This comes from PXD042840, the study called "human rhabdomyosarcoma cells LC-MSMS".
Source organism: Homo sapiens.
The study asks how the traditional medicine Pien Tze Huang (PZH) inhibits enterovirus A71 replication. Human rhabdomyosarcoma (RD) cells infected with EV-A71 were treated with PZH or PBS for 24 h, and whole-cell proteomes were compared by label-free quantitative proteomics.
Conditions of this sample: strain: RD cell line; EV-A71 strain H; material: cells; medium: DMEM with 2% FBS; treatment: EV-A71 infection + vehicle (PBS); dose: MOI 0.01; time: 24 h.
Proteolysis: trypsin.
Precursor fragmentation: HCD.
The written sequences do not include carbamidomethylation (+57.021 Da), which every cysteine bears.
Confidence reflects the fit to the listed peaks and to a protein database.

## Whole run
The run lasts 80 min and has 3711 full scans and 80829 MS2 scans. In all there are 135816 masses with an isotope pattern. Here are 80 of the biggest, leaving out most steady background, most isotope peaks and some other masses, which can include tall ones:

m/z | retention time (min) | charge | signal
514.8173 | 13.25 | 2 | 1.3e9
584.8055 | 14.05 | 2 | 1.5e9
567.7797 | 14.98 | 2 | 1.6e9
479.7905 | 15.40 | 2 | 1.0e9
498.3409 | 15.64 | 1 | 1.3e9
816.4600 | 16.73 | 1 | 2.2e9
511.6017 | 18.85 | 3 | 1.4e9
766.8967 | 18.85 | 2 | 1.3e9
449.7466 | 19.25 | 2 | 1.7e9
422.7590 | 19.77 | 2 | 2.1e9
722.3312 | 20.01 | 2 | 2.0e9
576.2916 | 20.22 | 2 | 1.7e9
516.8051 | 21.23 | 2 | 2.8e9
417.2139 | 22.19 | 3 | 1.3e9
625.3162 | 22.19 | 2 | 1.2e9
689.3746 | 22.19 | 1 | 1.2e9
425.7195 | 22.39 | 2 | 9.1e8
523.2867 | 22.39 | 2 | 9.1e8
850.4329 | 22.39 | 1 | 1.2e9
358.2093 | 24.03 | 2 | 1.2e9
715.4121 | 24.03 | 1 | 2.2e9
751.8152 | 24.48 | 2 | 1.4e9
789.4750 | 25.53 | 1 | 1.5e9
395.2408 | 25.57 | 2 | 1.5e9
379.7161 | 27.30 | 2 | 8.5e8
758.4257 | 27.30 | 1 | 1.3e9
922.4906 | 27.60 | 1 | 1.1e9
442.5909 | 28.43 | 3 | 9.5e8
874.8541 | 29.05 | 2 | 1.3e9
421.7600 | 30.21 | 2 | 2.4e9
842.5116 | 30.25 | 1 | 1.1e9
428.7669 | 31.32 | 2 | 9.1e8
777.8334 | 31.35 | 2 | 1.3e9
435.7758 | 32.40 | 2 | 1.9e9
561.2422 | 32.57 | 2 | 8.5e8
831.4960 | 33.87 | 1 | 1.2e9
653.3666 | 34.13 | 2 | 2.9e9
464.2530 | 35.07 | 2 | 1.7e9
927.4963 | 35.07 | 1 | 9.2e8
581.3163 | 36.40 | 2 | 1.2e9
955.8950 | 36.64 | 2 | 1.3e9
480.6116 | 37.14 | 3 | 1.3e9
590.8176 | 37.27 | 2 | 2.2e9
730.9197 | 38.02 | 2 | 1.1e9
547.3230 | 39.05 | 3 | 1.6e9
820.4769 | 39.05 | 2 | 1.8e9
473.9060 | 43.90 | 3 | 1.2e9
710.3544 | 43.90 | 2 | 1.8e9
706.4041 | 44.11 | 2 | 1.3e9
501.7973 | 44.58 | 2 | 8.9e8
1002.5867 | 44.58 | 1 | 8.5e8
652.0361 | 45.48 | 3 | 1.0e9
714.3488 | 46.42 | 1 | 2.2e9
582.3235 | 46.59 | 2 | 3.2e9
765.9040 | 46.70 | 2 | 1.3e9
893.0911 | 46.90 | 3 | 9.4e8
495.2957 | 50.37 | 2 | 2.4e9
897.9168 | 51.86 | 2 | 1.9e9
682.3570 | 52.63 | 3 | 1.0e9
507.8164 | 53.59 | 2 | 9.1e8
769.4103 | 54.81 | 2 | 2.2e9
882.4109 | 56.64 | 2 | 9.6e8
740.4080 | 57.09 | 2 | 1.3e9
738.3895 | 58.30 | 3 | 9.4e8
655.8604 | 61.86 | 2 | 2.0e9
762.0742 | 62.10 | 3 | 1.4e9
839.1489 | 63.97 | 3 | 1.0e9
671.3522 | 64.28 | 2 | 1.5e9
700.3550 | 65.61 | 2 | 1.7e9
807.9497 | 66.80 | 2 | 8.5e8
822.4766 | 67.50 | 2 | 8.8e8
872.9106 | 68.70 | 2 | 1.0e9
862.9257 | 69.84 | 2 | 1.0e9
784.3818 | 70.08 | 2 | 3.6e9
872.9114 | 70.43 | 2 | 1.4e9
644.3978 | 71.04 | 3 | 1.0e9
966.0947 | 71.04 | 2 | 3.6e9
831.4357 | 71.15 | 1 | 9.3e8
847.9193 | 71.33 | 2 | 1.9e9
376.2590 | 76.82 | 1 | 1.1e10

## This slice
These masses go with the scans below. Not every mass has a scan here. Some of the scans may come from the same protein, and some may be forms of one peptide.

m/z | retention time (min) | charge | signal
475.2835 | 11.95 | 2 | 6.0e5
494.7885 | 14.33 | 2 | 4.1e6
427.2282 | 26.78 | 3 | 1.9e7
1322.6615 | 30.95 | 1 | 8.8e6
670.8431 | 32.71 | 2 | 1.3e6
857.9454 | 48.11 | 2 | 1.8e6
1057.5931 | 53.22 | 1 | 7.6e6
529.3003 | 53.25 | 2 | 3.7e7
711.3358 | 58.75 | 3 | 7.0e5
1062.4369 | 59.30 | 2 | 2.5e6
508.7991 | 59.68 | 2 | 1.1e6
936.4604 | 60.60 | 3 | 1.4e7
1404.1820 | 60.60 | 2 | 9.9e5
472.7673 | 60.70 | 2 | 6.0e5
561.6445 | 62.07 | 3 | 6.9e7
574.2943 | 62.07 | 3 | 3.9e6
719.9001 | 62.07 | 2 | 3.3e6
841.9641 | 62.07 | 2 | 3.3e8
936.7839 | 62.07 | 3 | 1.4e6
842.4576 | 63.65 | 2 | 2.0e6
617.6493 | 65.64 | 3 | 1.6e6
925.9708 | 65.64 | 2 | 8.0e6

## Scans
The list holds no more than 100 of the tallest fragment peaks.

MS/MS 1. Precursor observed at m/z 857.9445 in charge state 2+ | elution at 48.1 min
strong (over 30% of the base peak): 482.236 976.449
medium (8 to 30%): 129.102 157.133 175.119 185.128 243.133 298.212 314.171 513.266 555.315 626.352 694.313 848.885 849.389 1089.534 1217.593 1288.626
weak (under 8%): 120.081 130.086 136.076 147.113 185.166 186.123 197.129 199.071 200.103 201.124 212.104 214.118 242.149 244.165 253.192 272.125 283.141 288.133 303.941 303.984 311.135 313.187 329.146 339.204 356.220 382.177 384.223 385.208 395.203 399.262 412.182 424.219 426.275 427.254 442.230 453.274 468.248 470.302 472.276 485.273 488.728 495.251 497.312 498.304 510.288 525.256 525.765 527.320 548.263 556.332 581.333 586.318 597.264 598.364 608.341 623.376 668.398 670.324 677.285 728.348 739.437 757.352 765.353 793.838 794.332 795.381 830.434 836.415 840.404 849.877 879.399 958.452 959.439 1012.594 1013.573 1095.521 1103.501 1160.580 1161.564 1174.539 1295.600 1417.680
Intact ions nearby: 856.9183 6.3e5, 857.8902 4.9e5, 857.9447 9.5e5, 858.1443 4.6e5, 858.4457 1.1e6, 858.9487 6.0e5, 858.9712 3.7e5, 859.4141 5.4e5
Ions assigned: 175.119 -> y1+ +R, 395.203 -> y3+ +YG, 482.236 -> y4+ +S, 597.264 -> y5+ +N(deam), 694.313 -> y6+ +P, 765.353 -> y7+ +A, 879.399 -> y8+ +N, 976.449 -> y9+ +P, 488.728 -> y9++, 1089.534 -> y10+ +L, 1160.580 -> y11+ +A, 1217.593 -> y12+ +G, 1288.626 -> y13+ +A, 1417.680 -> y14+ +E, 185.128 -> b2+ +AL, 298.212 -> b3+ +L, 427.254 -> b4+ +E, 555.315 -> b6+ +AG, 626.352 -> b7+ +A, 739.437 -> b8+ +L, 677.285 -> y6-NH3+, 608.341 -> b7-H2O+, 157.133 -> a2+, 399.262 -> a4+, 527.320 -> a6+, 200.103 -> int. AGA, 212.104 -> int. PN, 242.149 -> int. GAL, 243.133 -> int. LE, 283.141 -> int. PNA, 313.187 -> int. AGAL, 314.171 -> int. LEA, 329.146 -> int. EAGA, 339.204 -> int. GALP, 356.220 -> int. LLE, 136.076 -> imm Y
Ranking:
1. ALLEAGALPNAPN(deam)SYGR	very strong
Source protein: Cyclin-dependent kinase inhibitor 2A (CDKN2A, P42771)

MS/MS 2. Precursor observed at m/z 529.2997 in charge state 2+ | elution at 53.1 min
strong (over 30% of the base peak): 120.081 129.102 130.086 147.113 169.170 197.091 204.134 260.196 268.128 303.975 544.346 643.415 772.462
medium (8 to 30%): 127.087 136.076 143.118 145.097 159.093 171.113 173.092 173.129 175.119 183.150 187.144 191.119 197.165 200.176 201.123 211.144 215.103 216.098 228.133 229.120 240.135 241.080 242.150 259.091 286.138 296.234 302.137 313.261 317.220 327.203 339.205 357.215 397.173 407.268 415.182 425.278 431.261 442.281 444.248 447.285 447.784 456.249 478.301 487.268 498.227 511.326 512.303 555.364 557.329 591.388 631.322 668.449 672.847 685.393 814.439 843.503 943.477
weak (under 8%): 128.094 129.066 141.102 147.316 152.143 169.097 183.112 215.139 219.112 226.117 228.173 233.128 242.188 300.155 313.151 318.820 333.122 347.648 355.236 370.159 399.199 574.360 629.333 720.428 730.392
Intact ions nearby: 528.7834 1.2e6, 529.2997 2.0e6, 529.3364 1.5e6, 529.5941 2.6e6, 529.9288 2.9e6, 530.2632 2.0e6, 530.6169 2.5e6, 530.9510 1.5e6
Ions assigned: 147.113 -> y1+ +K, 204.134 -> y2+ +G, 317.220 -> y3+ +I, 431.261 -> y4+ +N, 544.346 -> y5+ +L, 643.415 -> y6+ +V, 772.462 -> y7+ +E, 843.503 -> y8+ +A, 215.103 -> b2+ +(ac)-AT, 286.138 -> b3+ +A, 415.182 -> b4+ +E, 129.102 -> y1-H2O+, 130.086 -> y1-NH3+, 197.091 -> b2-H2O+, 268.128 -> b3-H2O+, 397.173 -> b4-H2O+, 300.155 -> int. AEV, 302.137 -> int. TAE, 327.203 -> int. VLN, 456.249 -> int. EVLN
Ranking:
1. (ac)-ATAEVLNIGK	very strong
Source protein: Bifunctional phosphoribosylaminoimidazole carboxylase/phosphoribosylaminoimidazole succinocarboxamide synthetase (PAICS, P22234)

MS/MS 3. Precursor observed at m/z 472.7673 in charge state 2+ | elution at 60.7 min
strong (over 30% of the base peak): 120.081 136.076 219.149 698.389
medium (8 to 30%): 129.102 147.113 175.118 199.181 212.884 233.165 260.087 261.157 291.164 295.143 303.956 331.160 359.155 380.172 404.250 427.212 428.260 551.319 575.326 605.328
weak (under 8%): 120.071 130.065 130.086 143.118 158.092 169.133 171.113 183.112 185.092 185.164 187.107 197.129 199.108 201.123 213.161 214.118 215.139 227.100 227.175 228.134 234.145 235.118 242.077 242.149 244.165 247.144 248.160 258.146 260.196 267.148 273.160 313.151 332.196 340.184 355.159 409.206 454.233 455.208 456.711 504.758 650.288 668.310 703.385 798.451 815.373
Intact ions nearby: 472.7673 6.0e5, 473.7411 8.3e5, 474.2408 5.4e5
Ions assigned: 147.113 -> y1+ +K, 234.145 -> y2+ +S, 291.164 -> y3+ +G, 404.250 -> y4+ +I, 551.319 -> y5+ +F, 698.389 -> y6+ +F, 247.144 -> b2+ +FV, 129.102 -> y1-H2O+, 130.086 -> y1-NH3+, 219.149 -> a2+, 258.146 -> int. IGS, 120.081 -> imm F
Ranking:
1. FVFFIGSK	very strong
Source protein: Cytoplasmic dynein 2 light intermediate chain 1 (DYNC2LI1, Q8TCX1)

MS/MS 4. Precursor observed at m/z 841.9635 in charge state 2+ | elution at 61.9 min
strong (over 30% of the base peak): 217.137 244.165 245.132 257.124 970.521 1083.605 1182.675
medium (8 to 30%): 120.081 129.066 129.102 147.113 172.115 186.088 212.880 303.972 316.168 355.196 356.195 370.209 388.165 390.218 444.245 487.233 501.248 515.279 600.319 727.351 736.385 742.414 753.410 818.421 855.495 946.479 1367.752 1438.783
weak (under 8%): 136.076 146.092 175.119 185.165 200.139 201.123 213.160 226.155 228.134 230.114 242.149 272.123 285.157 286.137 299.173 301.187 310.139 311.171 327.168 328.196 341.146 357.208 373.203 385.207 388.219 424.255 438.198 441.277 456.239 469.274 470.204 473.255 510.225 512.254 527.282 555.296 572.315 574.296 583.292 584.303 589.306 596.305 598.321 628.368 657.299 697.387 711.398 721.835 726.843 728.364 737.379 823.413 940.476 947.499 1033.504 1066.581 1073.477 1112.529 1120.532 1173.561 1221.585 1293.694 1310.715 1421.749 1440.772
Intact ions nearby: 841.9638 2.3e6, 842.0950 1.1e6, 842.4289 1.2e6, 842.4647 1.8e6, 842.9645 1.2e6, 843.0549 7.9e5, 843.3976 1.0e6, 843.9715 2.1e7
Ions assigned: 147.113 -> y1+ +K, 244.165 -> y2+ +P, 373.203 -> y3+ +E, 444.245 -> y4+ +A, 515.279 -> y5+ +A, 628.368 -> y6+ +L, 742.414 -> y7+ +N, 855.495 -> y8+ +I, 970.521 -> y9+ +D, 1083.605 -> y10+ +L, 1182.675 -> y11+ +V, 1367.752 -> y13+ +GQ, 1438.783 -> y14+ +A, 245.132 -> b2+ +MI, 316.168 -> b3+ +A, 501.248 -> b5+ +GQ, 600.319 -> b6+ +V, 1310.715 -> b13+, 129.102 -> y1-H2O+, 226.155 -> y2-H2O+, 355.196 -> y3-H2O+, 1066.581 -> y10-NH3+, 583.292 -> b6-NH3+, 1293.694 -> b13-NH3+, 1421.749 -> b14-H2O+, 217.137 -> a2+, 473.255 -> a5+, 129.066 -> int. AG, 185.165 -> int. VL-CO, 186.088 -> int. GQ, 200.139 -> int. QV-CO, 213.160 -> int. VL, 228.134 -> int. QV, 257.124 -> int. AGQ, 272.123 -> int. AAE, 285.157 -> int. GQV, 299.173 -> int. NLA, 356.195 -> int. AGQV, 370.209 -> int. IAGQ, 385.207 -> int. LAAE
Ranking:
1. MIAGQVLDINLAAEPK	very strong
Source protein: Heterogeneous nuclear ribonucleoproteins C1/C2 (HNRNPC, P07910)
Likely co-fragmented peptide: QLLHNFPPDQLTSSGAPFWSGPK, 3+, precursor 842.10. Ions: 242.149 -> b2+, 301.187 -> y3+, 388.219 -> y4+, 574.296 -> y5+, 818.421 -> y7+, 946.479 -> y9+, 1033.504 -> y10+, 1221.585 -> y12+

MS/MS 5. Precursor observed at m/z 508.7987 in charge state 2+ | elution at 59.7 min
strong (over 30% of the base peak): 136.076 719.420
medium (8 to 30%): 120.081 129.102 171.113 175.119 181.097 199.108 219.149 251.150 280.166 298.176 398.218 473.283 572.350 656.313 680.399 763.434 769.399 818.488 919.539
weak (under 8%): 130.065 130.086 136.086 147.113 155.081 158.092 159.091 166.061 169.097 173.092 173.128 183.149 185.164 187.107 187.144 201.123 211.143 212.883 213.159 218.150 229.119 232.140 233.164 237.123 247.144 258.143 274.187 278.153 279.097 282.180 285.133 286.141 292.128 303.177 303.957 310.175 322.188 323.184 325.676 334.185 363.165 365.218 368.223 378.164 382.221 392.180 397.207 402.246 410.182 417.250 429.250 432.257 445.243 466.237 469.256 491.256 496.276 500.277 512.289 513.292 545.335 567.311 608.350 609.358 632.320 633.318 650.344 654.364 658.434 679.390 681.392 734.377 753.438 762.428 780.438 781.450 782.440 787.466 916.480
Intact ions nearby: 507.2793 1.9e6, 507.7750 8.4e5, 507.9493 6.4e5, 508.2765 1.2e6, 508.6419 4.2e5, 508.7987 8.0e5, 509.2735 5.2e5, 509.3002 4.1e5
Ions assigned: 175.119 -> y1+ +R, 232.140 -> y2+ +G, 303.177 -> y3+ +A, 402.246 -> y4+ +V, 473.283 -> y5+ +A, 572.350 -> y6+ +V, 719.420 -> y7+ +F, 818.488 -> y8+ +V, 919.539 -> y9+ +T, 199.108 -> b2+ +PT, 298.176 -> b3+ +V, 445.243 -> b4+ +F, 158.092 -> y1-NH3+, 181.097 -> b2-H2O+, 280.166 -> b3-H2O+, 171.113 -> a2+, 417.250 -> a4+, 120.081 -> imm F
Ranking:
1. PTVFVAVAGR	very strong
Source protein: Bifunctional phosphoribosylaminoimidazole carboxylase/phosphoribosylaminoimidazole succinocarboxamide synthetase (PAICS, P22234)

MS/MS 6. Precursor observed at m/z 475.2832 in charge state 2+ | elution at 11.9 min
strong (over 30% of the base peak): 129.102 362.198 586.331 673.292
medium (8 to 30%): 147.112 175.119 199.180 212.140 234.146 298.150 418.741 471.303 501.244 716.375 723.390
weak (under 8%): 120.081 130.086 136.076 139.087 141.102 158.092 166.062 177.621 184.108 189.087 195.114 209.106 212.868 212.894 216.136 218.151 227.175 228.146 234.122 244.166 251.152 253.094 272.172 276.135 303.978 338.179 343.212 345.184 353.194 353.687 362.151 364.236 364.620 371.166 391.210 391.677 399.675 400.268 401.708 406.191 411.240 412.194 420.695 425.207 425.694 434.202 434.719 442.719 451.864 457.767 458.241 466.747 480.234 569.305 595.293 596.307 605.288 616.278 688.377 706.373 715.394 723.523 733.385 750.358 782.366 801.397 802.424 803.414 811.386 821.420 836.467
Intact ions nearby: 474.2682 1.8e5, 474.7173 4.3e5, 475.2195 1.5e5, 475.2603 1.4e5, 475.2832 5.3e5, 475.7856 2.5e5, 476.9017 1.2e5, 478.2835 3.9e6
Ions assigned: 147.112 -> y1+ +K, 244.166 -> y2+ +P, 400.268 -> y3+ +R, 471.303 -> y4+ +A, 586.331 -> y5+ +D, 723.390 -> y6+ +H, 362.198 -> y6++, 836.467 -> y7+ +L, 418.741 -> y7++, 227.175 -> b2+ +LL, 364.236 -> b3+ +H, 129.102 -> y1-H2O+, 130.086 -> y1-NH3+, 569.305 -> y5-NH3+, 353.194 -> y6-H2O++, 353.687 -> y6-NH3++, 199.180 -> a2+, 228.146 -> int. AR, 251.152 -> int. LH, 253.094 -> int. HD, 480.234 -> int. HDAR
Ranking:
1. LLHDARPK	very strong
Source protein: DNA (cytosine-5)-methyltransferase 3A (DNMT3A, Q9Y6K1)

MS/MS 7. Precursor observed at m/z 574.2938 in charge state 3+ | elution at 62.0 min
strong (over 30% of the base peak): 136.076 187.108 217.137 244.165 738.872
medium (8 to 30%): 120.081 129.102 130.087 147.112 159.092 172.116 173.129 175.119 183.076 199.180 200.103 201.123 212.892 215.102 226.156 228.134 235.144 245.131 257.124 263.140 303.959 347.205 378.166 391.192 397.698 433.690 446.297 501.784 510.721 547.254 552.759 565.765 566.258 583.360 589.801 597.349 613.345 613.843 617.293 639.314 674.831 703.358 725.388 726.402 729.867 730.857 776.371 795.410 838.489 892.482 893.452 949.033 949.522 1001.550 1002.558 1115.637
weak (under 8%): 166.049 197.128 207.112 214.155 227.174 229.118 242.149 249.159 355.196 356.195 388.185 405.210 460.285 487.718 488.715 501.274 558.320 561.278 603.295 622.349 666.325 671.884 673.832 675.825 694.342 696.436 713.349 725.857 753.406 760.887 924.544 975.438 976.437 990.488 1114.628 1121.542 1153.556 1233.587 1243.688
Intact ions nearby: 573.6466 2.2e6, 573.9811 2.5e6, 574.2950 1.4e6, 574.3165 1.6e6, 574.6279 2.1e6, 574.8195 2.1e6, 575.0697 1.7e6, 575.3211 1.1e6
Compared with scan 4, this peptide measures about 37.95 Da heavier. Recurring here: scan 4's b2+, y1+ and y2+. Moved by the same mass: that scan's y10+ to 1121.542.
Ions assigned: 147.112 -> y1+ +K, 244.165 -> y2+ +P, 187.108 -> y3++ +E, 1121.542 -> y10+, 561.278 -> y10++, 703.358 -> y13++ +GQV, 738.872 -> y14++ +A, 795.410 -> y15++ +I, 245.131 -> b2+ +MI, 129.102 -> y1-H2O+, 130.087 -> y1-NH3+, 226.156 -> y2-H2O+, 355.196 -> y3-H2O+, 725.388 -> y7-NH3+, 552.759 -> y10-NH3++, 666.325 -> y12-NH3++, 694.342 -> y13-H2O++, 729.867 -> y14-H2O++, 217.137 -> a2+, 242.149 -> int. IAG, 257.124 -> int. AGQ
Ranking:
1. MIAGQVLDINLAAEPK with a calcium ion in place of two protons (+37.947 Da); the site is not settled	strong
Source protein: Heterogeneous nuclear ribonucleoproteins C1/C2 (HNRNPC, P07910)

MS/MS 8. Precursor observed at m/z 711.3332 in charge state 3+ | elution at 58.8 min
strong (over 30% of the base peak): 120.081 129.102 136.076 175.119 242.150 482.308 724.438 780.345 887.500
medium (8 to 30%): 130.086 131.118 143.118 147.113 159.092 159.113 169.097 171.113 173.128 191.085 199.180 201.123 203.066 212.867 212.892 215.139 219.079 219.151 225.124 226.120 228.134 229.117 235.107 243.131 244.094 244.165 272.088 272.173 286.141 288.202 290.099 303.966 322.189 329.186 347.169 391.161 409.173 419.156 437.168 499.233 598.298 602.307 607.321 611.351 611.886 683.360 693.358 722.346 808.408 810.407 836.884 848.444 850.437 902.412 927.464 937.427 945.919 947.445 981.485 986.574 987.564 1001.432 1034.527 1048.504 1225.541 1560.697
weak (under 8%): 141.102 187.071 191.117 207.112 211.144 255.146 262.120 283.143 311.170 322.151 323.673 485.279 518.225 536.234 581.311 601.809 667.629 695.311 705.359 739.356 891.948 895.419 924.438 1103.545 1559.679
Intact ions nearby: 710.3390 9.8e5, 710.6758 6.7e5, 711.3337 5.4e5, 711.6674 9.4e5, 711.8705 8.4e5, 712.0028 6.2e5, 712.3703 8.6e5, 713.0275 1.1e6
Ions assigned: 175.119 -> y1+ +R, 347.169 -> y3+ +GD, 607.321 -> y5+ +FI, 722.346 -> y6+ +D, 850.437 -> y7+ +K, 981.485 -> y8+ +M, 1225.541 -> y10+ +DE, 1559.679 -> y13+ +GNY, 780.345 -> y13++, 902.412 -> y15++ +ML, 945.919 -> y16++ +S, 242.150 -> b2+ +IQ, 329.186 -> b3+ +S, 836.884 -> b14++, 937.427 -> y16-NH3++, 1001.432 -> y17-NH3++, 225.124 -> b2-NH3+, 311.170 -> b3-H2O+, 286.141 -> int. IGD, 120.081 -> imm F, 136.076 -> imm Y
Ranking:
1. IQSMLGNYDEMKDFIGDR	very strong
Source protein: AF4/FMR2 family member 4 (AFF4, Q9UHB7)

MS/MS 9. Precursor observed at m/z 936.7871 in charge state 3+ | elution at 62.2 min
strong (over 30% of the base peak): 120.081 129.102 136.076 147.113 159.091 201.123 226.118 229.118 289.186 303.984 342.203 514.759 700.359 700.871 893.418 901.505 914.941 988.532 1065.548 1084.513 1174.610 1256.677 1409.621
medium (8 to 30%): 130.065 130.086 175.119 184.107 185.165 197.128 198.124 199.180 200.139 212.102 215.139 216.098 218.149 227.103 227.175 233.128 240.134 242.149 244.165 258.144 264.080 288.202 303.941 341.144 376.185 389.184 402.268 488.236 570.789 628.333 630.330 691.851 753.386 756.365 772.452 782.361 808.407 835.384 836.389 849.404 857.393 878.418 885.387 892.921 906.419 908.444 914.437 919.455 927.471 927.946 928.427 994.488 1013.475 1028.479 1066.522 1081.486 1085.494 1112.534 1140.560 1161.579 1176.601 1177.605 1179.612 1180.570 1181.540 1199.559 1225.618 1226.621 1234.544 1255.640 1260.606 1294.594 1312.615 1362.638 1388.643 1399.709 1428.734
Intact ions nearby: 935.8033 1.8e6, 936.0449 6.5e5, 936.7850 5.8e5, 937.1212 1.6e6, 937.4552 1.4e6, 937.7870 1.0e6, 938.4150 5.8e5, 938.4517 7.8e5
Ions assigned: 147.113 -> y1+ +K, 218.149 -> y2+ +A, 289.186 -> y3+ +A, 402.268 -> y4+ +I, 772.452 -> y7+ +EQL, 901.505 -> y8+ +E, 988.532 -> y9+ +S, 1174.610 -> y10+ +W, 1399.709 -> y12+ +PQ, 700.359 -> y12++, 229.118 -> b2+ +VE, 342.203 -> b3+ +L, 994.488 -> b8+, 1294.594 -> b11+ +AN(deam)N, 1409.621 -> b12+ +D, 129.102 -> y1-H2O+, 130.086 -> y1-NH3+, 200.139 -> y2-H2O+, 691.851 -> y12-NH3++, 201.123 -> a2+, 341.144 -> int. DPQ, 120.081 -> imm F, 159.091 -> imm W
Ranking:
1. VELFFKDDAN(deam)NDPQWSEEQLIAAK	weak
2. VELFFKDDANN(deam)DPQWSEEQLIAAK	very weak
Source protein: Bifunctional phosphoribosylaminoimidazole carboxylase/phosphoribosylaminoimidazole succinocarboxamide synthetase (PAICS, P22234)

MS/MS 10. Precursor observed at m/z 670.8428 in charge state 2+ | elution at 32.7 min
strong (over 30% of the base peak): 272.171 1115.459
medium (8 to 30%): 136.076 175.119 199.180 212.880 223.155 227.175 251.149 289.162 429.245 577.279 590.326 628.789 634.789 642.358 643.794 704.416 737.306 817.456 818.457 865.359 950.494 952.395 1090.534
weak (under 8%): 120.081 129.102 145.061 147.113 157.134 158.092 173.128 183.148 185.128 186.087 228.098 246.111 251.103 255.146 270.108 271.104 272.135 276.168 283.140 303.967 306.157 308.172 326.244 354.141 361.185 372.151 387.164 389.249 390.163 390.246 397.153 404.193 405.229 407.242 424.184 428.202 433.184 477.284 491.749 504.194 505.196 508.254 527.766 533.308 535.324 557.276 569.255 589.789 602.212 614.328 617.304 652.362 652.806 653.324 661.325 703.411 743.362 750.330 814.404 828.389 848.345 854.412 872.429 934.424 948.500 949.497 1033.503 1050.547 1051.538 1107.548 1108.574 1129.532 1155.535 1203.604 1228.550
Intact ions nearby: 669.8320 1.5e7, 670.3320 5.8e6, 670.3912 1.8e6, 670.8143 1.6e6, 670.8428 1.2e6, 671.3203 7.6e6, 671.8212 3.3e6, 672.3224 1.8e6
Ions assigned: 175.119 -> y1+ +R, 289.162 -> y2+ +N, 404.193 -> y3+ +N(deam), 661.325 -> y6+ +SVA, 934.424 -> y8+ +CI, 1033.503 -> y9+ +V, 1090.534 -> y10+ +G, 1203.604 -> y11+ +I, 251.149 -> b2+ +HI, 308.172 -> b3+ +G, 407.242 -> b4+ +V, 158.092 -> y1-NH3+, 272.135 -> y2-NH3+, 387.164 -> y3-NH3+, 557.276 -> y5-NH3+, 508.254 -> y9-H2O++, 223.155 -> a2+
Ranking:
1. HIGVCISVAN(deam)NR	weak
2. HLGVCISVAN(deam)NR	very weak
3. HIGVCISVANN(deam)R	very weak
Source protein: Heterogeneous nuclear ribonucleoprotein Q (SYNCRIP, O60506) (or a close relative)

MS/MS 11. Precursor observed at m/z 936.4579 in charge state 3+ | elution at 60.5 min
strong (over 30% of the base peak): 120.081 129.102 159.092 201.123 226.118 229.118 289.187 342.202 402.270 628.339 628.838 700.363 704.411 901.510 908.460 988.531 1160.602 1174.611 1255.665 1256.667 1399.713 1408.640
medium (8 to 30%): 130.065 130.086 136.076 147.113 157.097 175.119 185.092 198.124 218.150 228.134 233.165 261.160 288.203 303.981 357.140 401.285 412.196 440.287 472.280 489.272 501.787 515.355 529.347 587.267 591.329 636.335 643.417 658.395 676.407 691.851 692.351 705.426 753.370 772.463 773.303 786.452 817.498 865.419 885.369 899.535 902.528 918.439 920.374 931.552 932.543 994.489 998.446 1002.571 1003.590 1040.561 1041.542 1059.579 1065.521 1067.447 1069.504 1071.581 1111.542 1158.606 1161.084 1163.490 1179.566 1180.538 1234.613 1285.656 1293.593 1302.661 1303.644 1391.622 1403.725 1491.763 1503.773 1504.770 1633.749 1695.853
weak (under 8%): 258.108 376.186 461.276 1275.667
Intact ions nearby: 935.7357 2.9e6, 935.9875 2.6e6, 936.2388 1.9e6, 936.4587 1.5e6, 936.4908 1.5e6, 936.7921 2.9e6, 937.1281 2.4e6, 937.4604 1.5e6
Ions assigned: 147.113 -> y1+ +K, 218.150 -> y2+ +A, 289.187 -> y3+ +A, 402.270 -> y4+ +I, 515.355 -> y5+ +L, 643.417 -> y6+ +Q, 772.463 -> y7+ +E, 988.531 -> y9+ +SE, 1174.611 -> y10+ +W, 1302.661 -> y11+ +Q, 1399.713 -> y12+ +P, 700.363 -> y12++, 229.118 -> b2+ +VE, 342.202 -> b3+ +L, 489.272 -> b4+ +F, 636.335 -> b5+ +F, 994.489 -> b8+ +KDD, 1065.521 -> b9+ +A, 1179.566 -> b10+ +N, 1408.640 -> b12+ +ND, 1633.749 -> b14+ +PQ, 129.102 -> y1-H2O+, 130.086 -> y1-NH3+, 1285.656 -> y11-NH3+, 691.851 -> y12-NH3++, 1391.622 -> b12-NH3+, 201.123 -> a2+, 461.276 -> a4+, 198.124 -> int. PQ-CO, 226.118 -> int. PQ, 233.165 -> int. LF-CO, 258.108 -> int. EQ, 261.160 -> int. LF, 412.196 -> int. PQW, 120.081 -> imm F, 159.092 -> imm W, 692.351 -> y12-NH3++ 13C
Ranking:
1. VELFFKDDANNDPQWSEEQLIAAK	very strong
Source protein: Bifunctional phosphoribosylaminoimidazole carboxylase/phosphoribosylaminoimidazole succinocarboxamide synthetase (PAICS, P22234)

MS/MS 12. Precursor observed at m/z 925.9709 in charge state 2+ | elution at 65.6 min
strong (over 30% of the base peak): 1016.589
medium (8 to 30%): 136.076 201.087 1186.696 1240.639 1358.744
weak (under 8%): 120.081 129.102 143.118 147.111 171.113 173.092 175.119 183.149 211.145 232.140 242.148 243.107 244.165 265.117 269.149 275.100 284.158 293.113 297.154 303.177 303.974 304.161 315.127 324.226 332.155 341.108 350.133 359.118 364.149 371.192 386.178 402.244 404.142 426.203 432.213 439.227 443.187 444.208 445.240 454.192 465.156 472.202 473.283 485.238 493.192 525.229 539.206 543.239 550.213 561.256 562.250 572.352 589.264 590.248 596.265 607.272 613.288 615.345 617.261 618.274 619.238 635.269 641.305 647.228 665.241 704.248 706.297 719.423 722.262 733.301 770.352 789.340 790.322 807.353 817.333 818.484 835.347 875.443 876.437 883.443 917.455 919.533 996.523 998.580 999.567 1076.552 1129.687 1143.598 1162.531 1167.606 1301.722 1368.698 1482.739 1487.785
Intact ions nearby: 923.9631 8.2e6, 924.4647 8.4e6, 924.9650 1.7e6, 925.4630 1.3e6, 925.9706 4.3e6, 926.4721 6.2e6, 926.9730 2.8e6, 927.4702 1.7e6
Compared with scan 5, the neutral mass is about 834.34 Da heavier. The peaks in common include scan 5's y2+, y3+, y4+, y5+, y6+, y7+, y8+ and y9+.
Ions assigned: 175.119 -> y1+ +R, 232.140 -> y2+ +G, 303.177 -> y3+ +A, 402.244 -> y4+ +V, 473.283 -> y5+ +A, 572.352 -> y6+ +V, 719.423 -> y7+ +F, 818.484 -> y8+ +V, 919.533 -> y9+ +T, 1016.589 -> y10+ +P, 1186.696 -> y12+ +GI, 1301.722 -> y13+ +D, 1358.744 -> y14+ +G, 1487.785 -> y15+ +E, 201.087 -> b2+ +AE, 364.149 -> b3+ +Y, 493.192 -> b4+ +E, 550.213 -> b5+ +G, 665.241 -> b6+ +D, 722.262 -> b7+ +G, 835.347 -> b8+ +I, 998.580 -> y10-H2O+, 999.567 -> y10-NH3+, 647.228 -> b6-H2O+, 704.248 -> b7-H2O+, 817.333 -> b8-H2O+, 173.092 -> a2+, 807.353 -> a8+, 917.455 -> parent-NH3++, 143.118 -> int. GI-CO, 171.113 -> int. GI, 183.149 -> int. IP-CO, 211.145 -> int. IP, 242.148 -> int. AVA, 265.117 -> int. EY-CO, 275.100 -> int. EY-H2O, 293.113 -> int. EY, 350.133 -> int. YEG, 359.118 -> int. EGDG, 615.345 -> int. PTVFVA, 120.081 -> imm F, 136.076 -> imm Y
Ranking:
1. AEYEGDGIPTVFVAVAGR	very strong
Source protein: Bifunctional phosphoribosylaminoimidazole carboxylase/phosphoribosylaminoimidazole succinocarboxamide synthetase (PAICS, P22234)

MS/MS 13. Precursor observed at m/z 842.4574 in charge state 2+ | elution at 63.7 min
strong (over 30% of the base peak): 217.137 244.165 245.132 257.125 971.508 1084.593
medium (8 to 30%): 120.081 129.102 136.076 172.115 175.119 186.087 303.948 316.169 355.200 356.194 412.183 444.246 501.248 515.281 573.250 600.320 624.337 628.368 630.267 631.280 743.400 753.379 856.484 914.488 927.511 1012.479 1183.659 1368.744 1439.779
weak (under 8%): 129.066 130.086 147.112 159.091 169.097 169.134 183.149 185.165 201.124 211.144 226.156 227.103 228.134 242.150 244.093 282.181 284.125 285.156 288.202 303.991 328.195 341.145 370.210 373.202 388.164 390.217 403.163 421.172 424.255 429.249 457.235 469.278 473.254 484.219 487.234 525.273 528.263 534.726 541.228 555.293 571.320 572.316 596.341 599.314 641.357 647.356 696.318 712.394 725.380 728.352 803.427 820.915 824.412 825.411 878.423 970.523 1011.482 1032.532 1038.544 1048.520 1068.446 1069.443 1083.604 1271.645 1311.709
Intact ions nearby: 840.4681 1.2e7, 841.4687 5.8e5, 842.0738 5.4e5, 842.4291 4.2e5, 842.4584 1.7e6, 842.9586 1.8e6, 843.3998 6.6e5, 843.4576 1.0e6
Against scan 4, this peptide measures about 0.99 Da heavier. The peaks in common include scan 4's b5+, b6+, y1+, y2+, y3+, y4+, y5+ and y6+. Shifted by that mass: scan 4's b13+ to 1311.709, y7+ to 743.400, y8+ to 856.484, y9+ to 971.508, y10+ to 1084.593.
Ions assigned: 147.112 -> y1+ +K, 244.165 -> y2+ +P, 373.202 -> y3+ +E, 444.246 -> y4+ +A, 515.281 -> y5+ +A, 628.368 -> y6+ +L, 743.400 -> y7+ +N(deam), 856.484 -> y8+ +I, 971.508 -> y9+ +D, 1084.593 -> y10+ +L, 1183.659 -> y11+ +V, 1368.744 -> y13+ +GQ, 1439.779 -> y14+ +A, 245.132 -> b2+ +MI, 316.169 -> b3+ +A, 501.248 -> b5+ +GQ, 600.320 -> b6+ +V, 1311.709 -> b13+, 129.102 -> y1-H2O+, 130.086 -> y1-NH3+, 226.156 -> y2-H2O+, 355.200 -> y3-H2O+, 725.380 -> y7-H2O+, 647.356 -> y12-H2O++, 484.219 -> b5-NH3+, 1038.544 -> b10-H2O+, 217.137 -> a2+, 473.254 -> a5+, 129.066 -> int. AG, 186.087 -> int. GQ, 227.103 -> int. EP, 228.134 -> int. QV, 242.150 -> int. IAG, 257.125 -> int. AGQ, 285.156 -> int. GQV, 356.194 -> int. AGQV, 370.210 -> int. IAGQ
Ranking:
1. MIAGQVLDIN(deam)LAAEPK	very strong
Source protein: Heterogeneous nuclear ribonucleoproteins C1/C2 (HNRNPC, P07910)

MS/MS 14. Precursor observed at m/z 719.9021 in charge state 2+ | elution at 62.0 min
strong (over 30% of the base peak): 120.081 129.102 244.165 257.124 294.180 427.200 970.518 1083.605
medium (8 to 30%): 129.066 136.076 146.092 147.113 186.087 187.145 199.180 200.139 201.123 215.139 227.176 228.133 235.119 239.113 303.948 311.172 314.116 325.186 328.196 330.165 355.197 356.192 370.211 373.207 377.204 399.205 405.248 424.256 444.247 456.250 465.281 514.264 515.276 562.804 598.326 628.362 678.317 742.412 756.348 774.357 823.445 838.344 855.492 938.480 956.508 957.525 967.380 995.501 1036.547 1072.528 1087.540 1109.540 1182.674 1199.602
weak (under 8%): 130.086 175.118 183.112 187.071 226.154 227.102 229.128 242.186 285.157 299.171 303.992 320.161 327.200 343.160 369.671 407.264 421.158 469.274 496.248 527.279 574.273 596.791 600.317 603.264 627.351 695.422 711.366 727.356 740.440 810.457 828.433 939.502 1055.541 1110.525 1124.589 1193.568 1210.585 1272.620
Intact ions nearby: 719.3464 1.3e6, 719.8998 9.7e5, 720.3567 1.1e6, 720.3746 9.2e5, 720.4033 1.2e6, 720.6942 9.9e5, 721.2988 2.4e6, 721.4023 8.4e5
Against scan 4, this peptide measures about 244.12 Da lighter. The two peak together, so the shorter may have broken off the longer in the ion source. Recurring here: that scan's y4+, y5+, y6+, y7+, y8+, y9+, y10+ and y11+. Moved by the same mass: that scan's b5+ to 257.124 (b3+ here), b6+ to 356.192 (b4+ here).
Ions assigned: 147.113 -> y1+ +K, 244.165 -> y2+ +P, 373.207 -> y3+ +E, 444.247 -> y4+ +A, 515.276 -> y5+ +A, 628.362 -> y6+ +L, 742.412 -> y7+ +N, 855.492 -> y8+ +I, 970.518 -> y9+ +D, 1083.605 -> y10+ +L, 1182.674 -> y11+ +V, 129.066 -> b2+ +AG, 257.124 -> b3+ +Q, 356.192 -> b4+ +V, 469.274 -> b5+ +L, 129.102 -> y1-H2O+, 130.086 -> y1-NH3+, 226.154 -> y2-H2O+, 355.197 -> y3-H2O+, 239.113 -> b3-H2O+, 229.128 -> a3+, 328.196 -> a4+, 285.157 -> int. GQV, 299.171 -> int. NLA, 343.160 -> int. DIN
Ranking:
1. AGQVLDINLAAEPK	very strong
Source protein: Heterogeneous nuclear ribonucleoproteins C1/C2 (HNRNPC, P07910)

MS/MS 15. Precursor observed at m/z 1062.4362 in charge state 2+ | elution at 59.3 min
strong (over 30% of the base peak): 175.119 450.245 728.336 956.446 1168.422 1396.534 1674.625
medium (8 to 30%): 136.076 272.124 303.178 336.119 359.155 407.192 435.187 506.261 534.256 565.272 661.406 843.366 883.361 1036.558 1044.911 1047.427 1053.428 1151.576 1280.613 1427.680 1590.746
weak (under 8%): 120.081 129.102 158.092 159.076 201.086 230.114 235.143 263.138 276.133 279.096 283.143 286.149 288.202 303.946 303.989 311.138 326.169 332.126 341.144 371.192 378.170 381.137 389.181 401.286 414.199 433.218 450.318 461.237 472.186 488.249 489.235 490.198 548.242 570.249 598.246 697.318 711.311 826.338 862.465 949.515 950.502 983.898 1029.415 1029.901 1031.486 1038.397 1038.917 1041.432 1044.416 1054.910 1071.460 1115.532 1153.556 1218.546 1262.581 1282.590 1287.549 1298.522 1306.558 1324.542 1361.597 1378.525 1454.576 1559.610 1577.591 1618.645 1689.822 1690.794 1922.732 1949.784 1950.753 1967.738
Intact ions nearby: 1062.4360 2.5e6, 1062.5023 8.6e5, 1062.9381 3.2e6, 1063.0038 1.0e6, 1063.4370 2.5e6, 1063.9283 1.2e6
Ions assigned: -
Ranking: no reliable match

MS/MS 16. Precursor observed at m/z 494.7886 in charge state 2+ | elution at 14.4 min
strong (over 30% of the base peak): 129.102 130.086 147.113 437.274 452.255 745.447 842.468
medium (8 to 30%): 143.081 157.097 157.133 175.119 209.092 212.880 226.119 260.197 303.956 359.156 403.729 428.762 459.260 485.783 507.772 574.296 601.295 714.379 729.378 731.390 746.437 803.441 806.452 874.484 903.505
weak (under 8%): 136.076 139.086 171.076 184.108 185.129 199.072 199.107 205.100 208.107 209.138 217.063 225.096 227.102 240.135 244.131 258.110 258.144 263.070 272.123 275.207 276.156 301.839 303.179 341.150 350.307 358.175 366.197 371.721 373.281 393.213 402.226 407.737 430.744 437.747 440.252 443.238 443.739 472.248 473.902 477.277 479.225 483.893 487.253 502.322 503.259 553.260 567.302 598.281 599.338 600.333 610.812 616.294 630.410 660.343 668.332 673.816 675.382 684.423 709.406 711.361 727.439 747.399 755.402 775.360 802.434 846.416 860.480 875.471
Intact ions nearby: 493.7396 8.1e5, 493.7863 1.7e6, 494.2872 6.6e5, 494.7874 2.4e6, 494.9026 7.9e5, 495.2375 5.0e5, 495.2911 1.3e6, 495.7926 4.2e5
Ions assigned: 147.113 -> y1+ +K, 260.197 -> y2+ +L, 373.281 -> y3+ +L, 502.322 -> y4+ +E, 745.447 -> y6+ +DK, 437.274 -> y7++ +K, 244.131 -> b2+ +DK, 359.156 -> b3+ +D, 487.253 -> b4+ +K, 616.294 -> b5+ +E, 729.378 -> b6+ +L, 842.468 -> b7+ +L, 129.102 -> y1-H2O+, 130.086 -> y1-NH3+, 727.439 -> y6-H2O+, 428.762 -> y7-NH3++, 226.119 -> b2-H2O+, 227.102 -> b2-NH3+, 341.150 -> b3-H2O+, 598.281 -> b5-H2O+, 711.361 -> b6-H2O+, 459.260 -> a4+, 485.783 -> parent-H2O++
Ranking:
1. DKDKELLK	very strong
Source protein: Ubiquitin-like domain-containing CTD phosphatase 1 (UBLCP1, Q8WVY7)

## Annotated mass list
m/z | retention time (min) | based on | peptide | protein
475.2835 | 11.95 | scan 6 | LLHDARPK | DNMT3A
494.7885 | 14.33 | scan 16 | DKDKELLK | UBLCP1
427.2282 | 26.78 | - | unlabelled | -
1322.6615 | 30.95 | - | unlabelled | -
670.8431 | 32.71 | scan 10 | HIGVCISVAN(deam)NR (site uncertain) | SYNCRIP (or a close relative)
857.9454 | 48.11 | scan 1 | ALLEAGALPNAPN(deam)SYGR | CDKN2A
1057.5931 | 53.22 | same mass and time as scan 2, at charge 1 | (ac)-ATAEVLNIGK | PAICS
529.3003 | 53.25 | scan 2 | (ac)-ATAEVLNIGK | PAICS
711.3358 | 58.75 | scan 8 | IQSMLGNYDEMKDFIGDR | AFF4
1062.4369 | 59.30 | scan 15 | unlabelled | -
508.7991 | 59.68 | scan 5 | PTVFVAVAGR | PAICS
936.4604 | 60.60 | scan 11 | VELFFKDDANNDPQWSEEQLIAAK | PAICS
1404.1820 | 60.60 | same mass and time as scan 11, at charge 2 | VELFFKDDANNDPQWSEEQLIAAK | PAICS
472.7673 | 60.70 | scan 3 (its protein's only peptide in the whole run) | FVFFIGSK | DYNC2LI1 (rests on one peptide)
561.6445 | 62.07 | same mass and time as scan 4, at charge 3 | MIAGQVLDINLAAEPK | HNRNPC
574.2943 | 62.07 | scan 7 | MIAGQVLDINLAAEPK + a calcium ion in place of two protons (+37.947 Da) (site open) | HNRNPC
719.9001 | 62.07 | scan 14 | AGQVLDINLAAEPK | HNRNPC
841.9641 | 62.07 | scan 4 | MIAGQVLDINLAAEPK | HNRNPC
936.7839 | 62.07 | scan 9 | VELFFKDDAN(deam)NDPQWSEEQLIAAK (site uncertain) | PAICS
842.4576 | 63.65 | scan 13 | MIAGQVLDIN(deam)LAAEPK | HNRNPC
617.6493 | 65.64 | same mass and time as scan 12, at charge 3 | AEYEGDGIPTVFVAVAGR | PAICS
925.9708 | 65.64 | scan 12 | AEYEGDGIPTVFVAVAGR | PAICS

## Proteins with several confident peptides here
- Scans 2, 5, 9, 11 and 12: 4 peptides of Bifunctional phosphoribosylaminoimidazole carboxylase/phosphoribosylaminoimidazole succinocarboxamide synthetase (PAICS, P22234). These scans cover residues 2-11, 126-149 and 314-331 of its 425 residues.
- Scans 4, 7, 13 and 14: 2 peptides of Heterogeneous nuclear ribonucleoproteins C1/C2 (HNRNPC, P07910). These scans cover residues 74-89 of its 306 residues.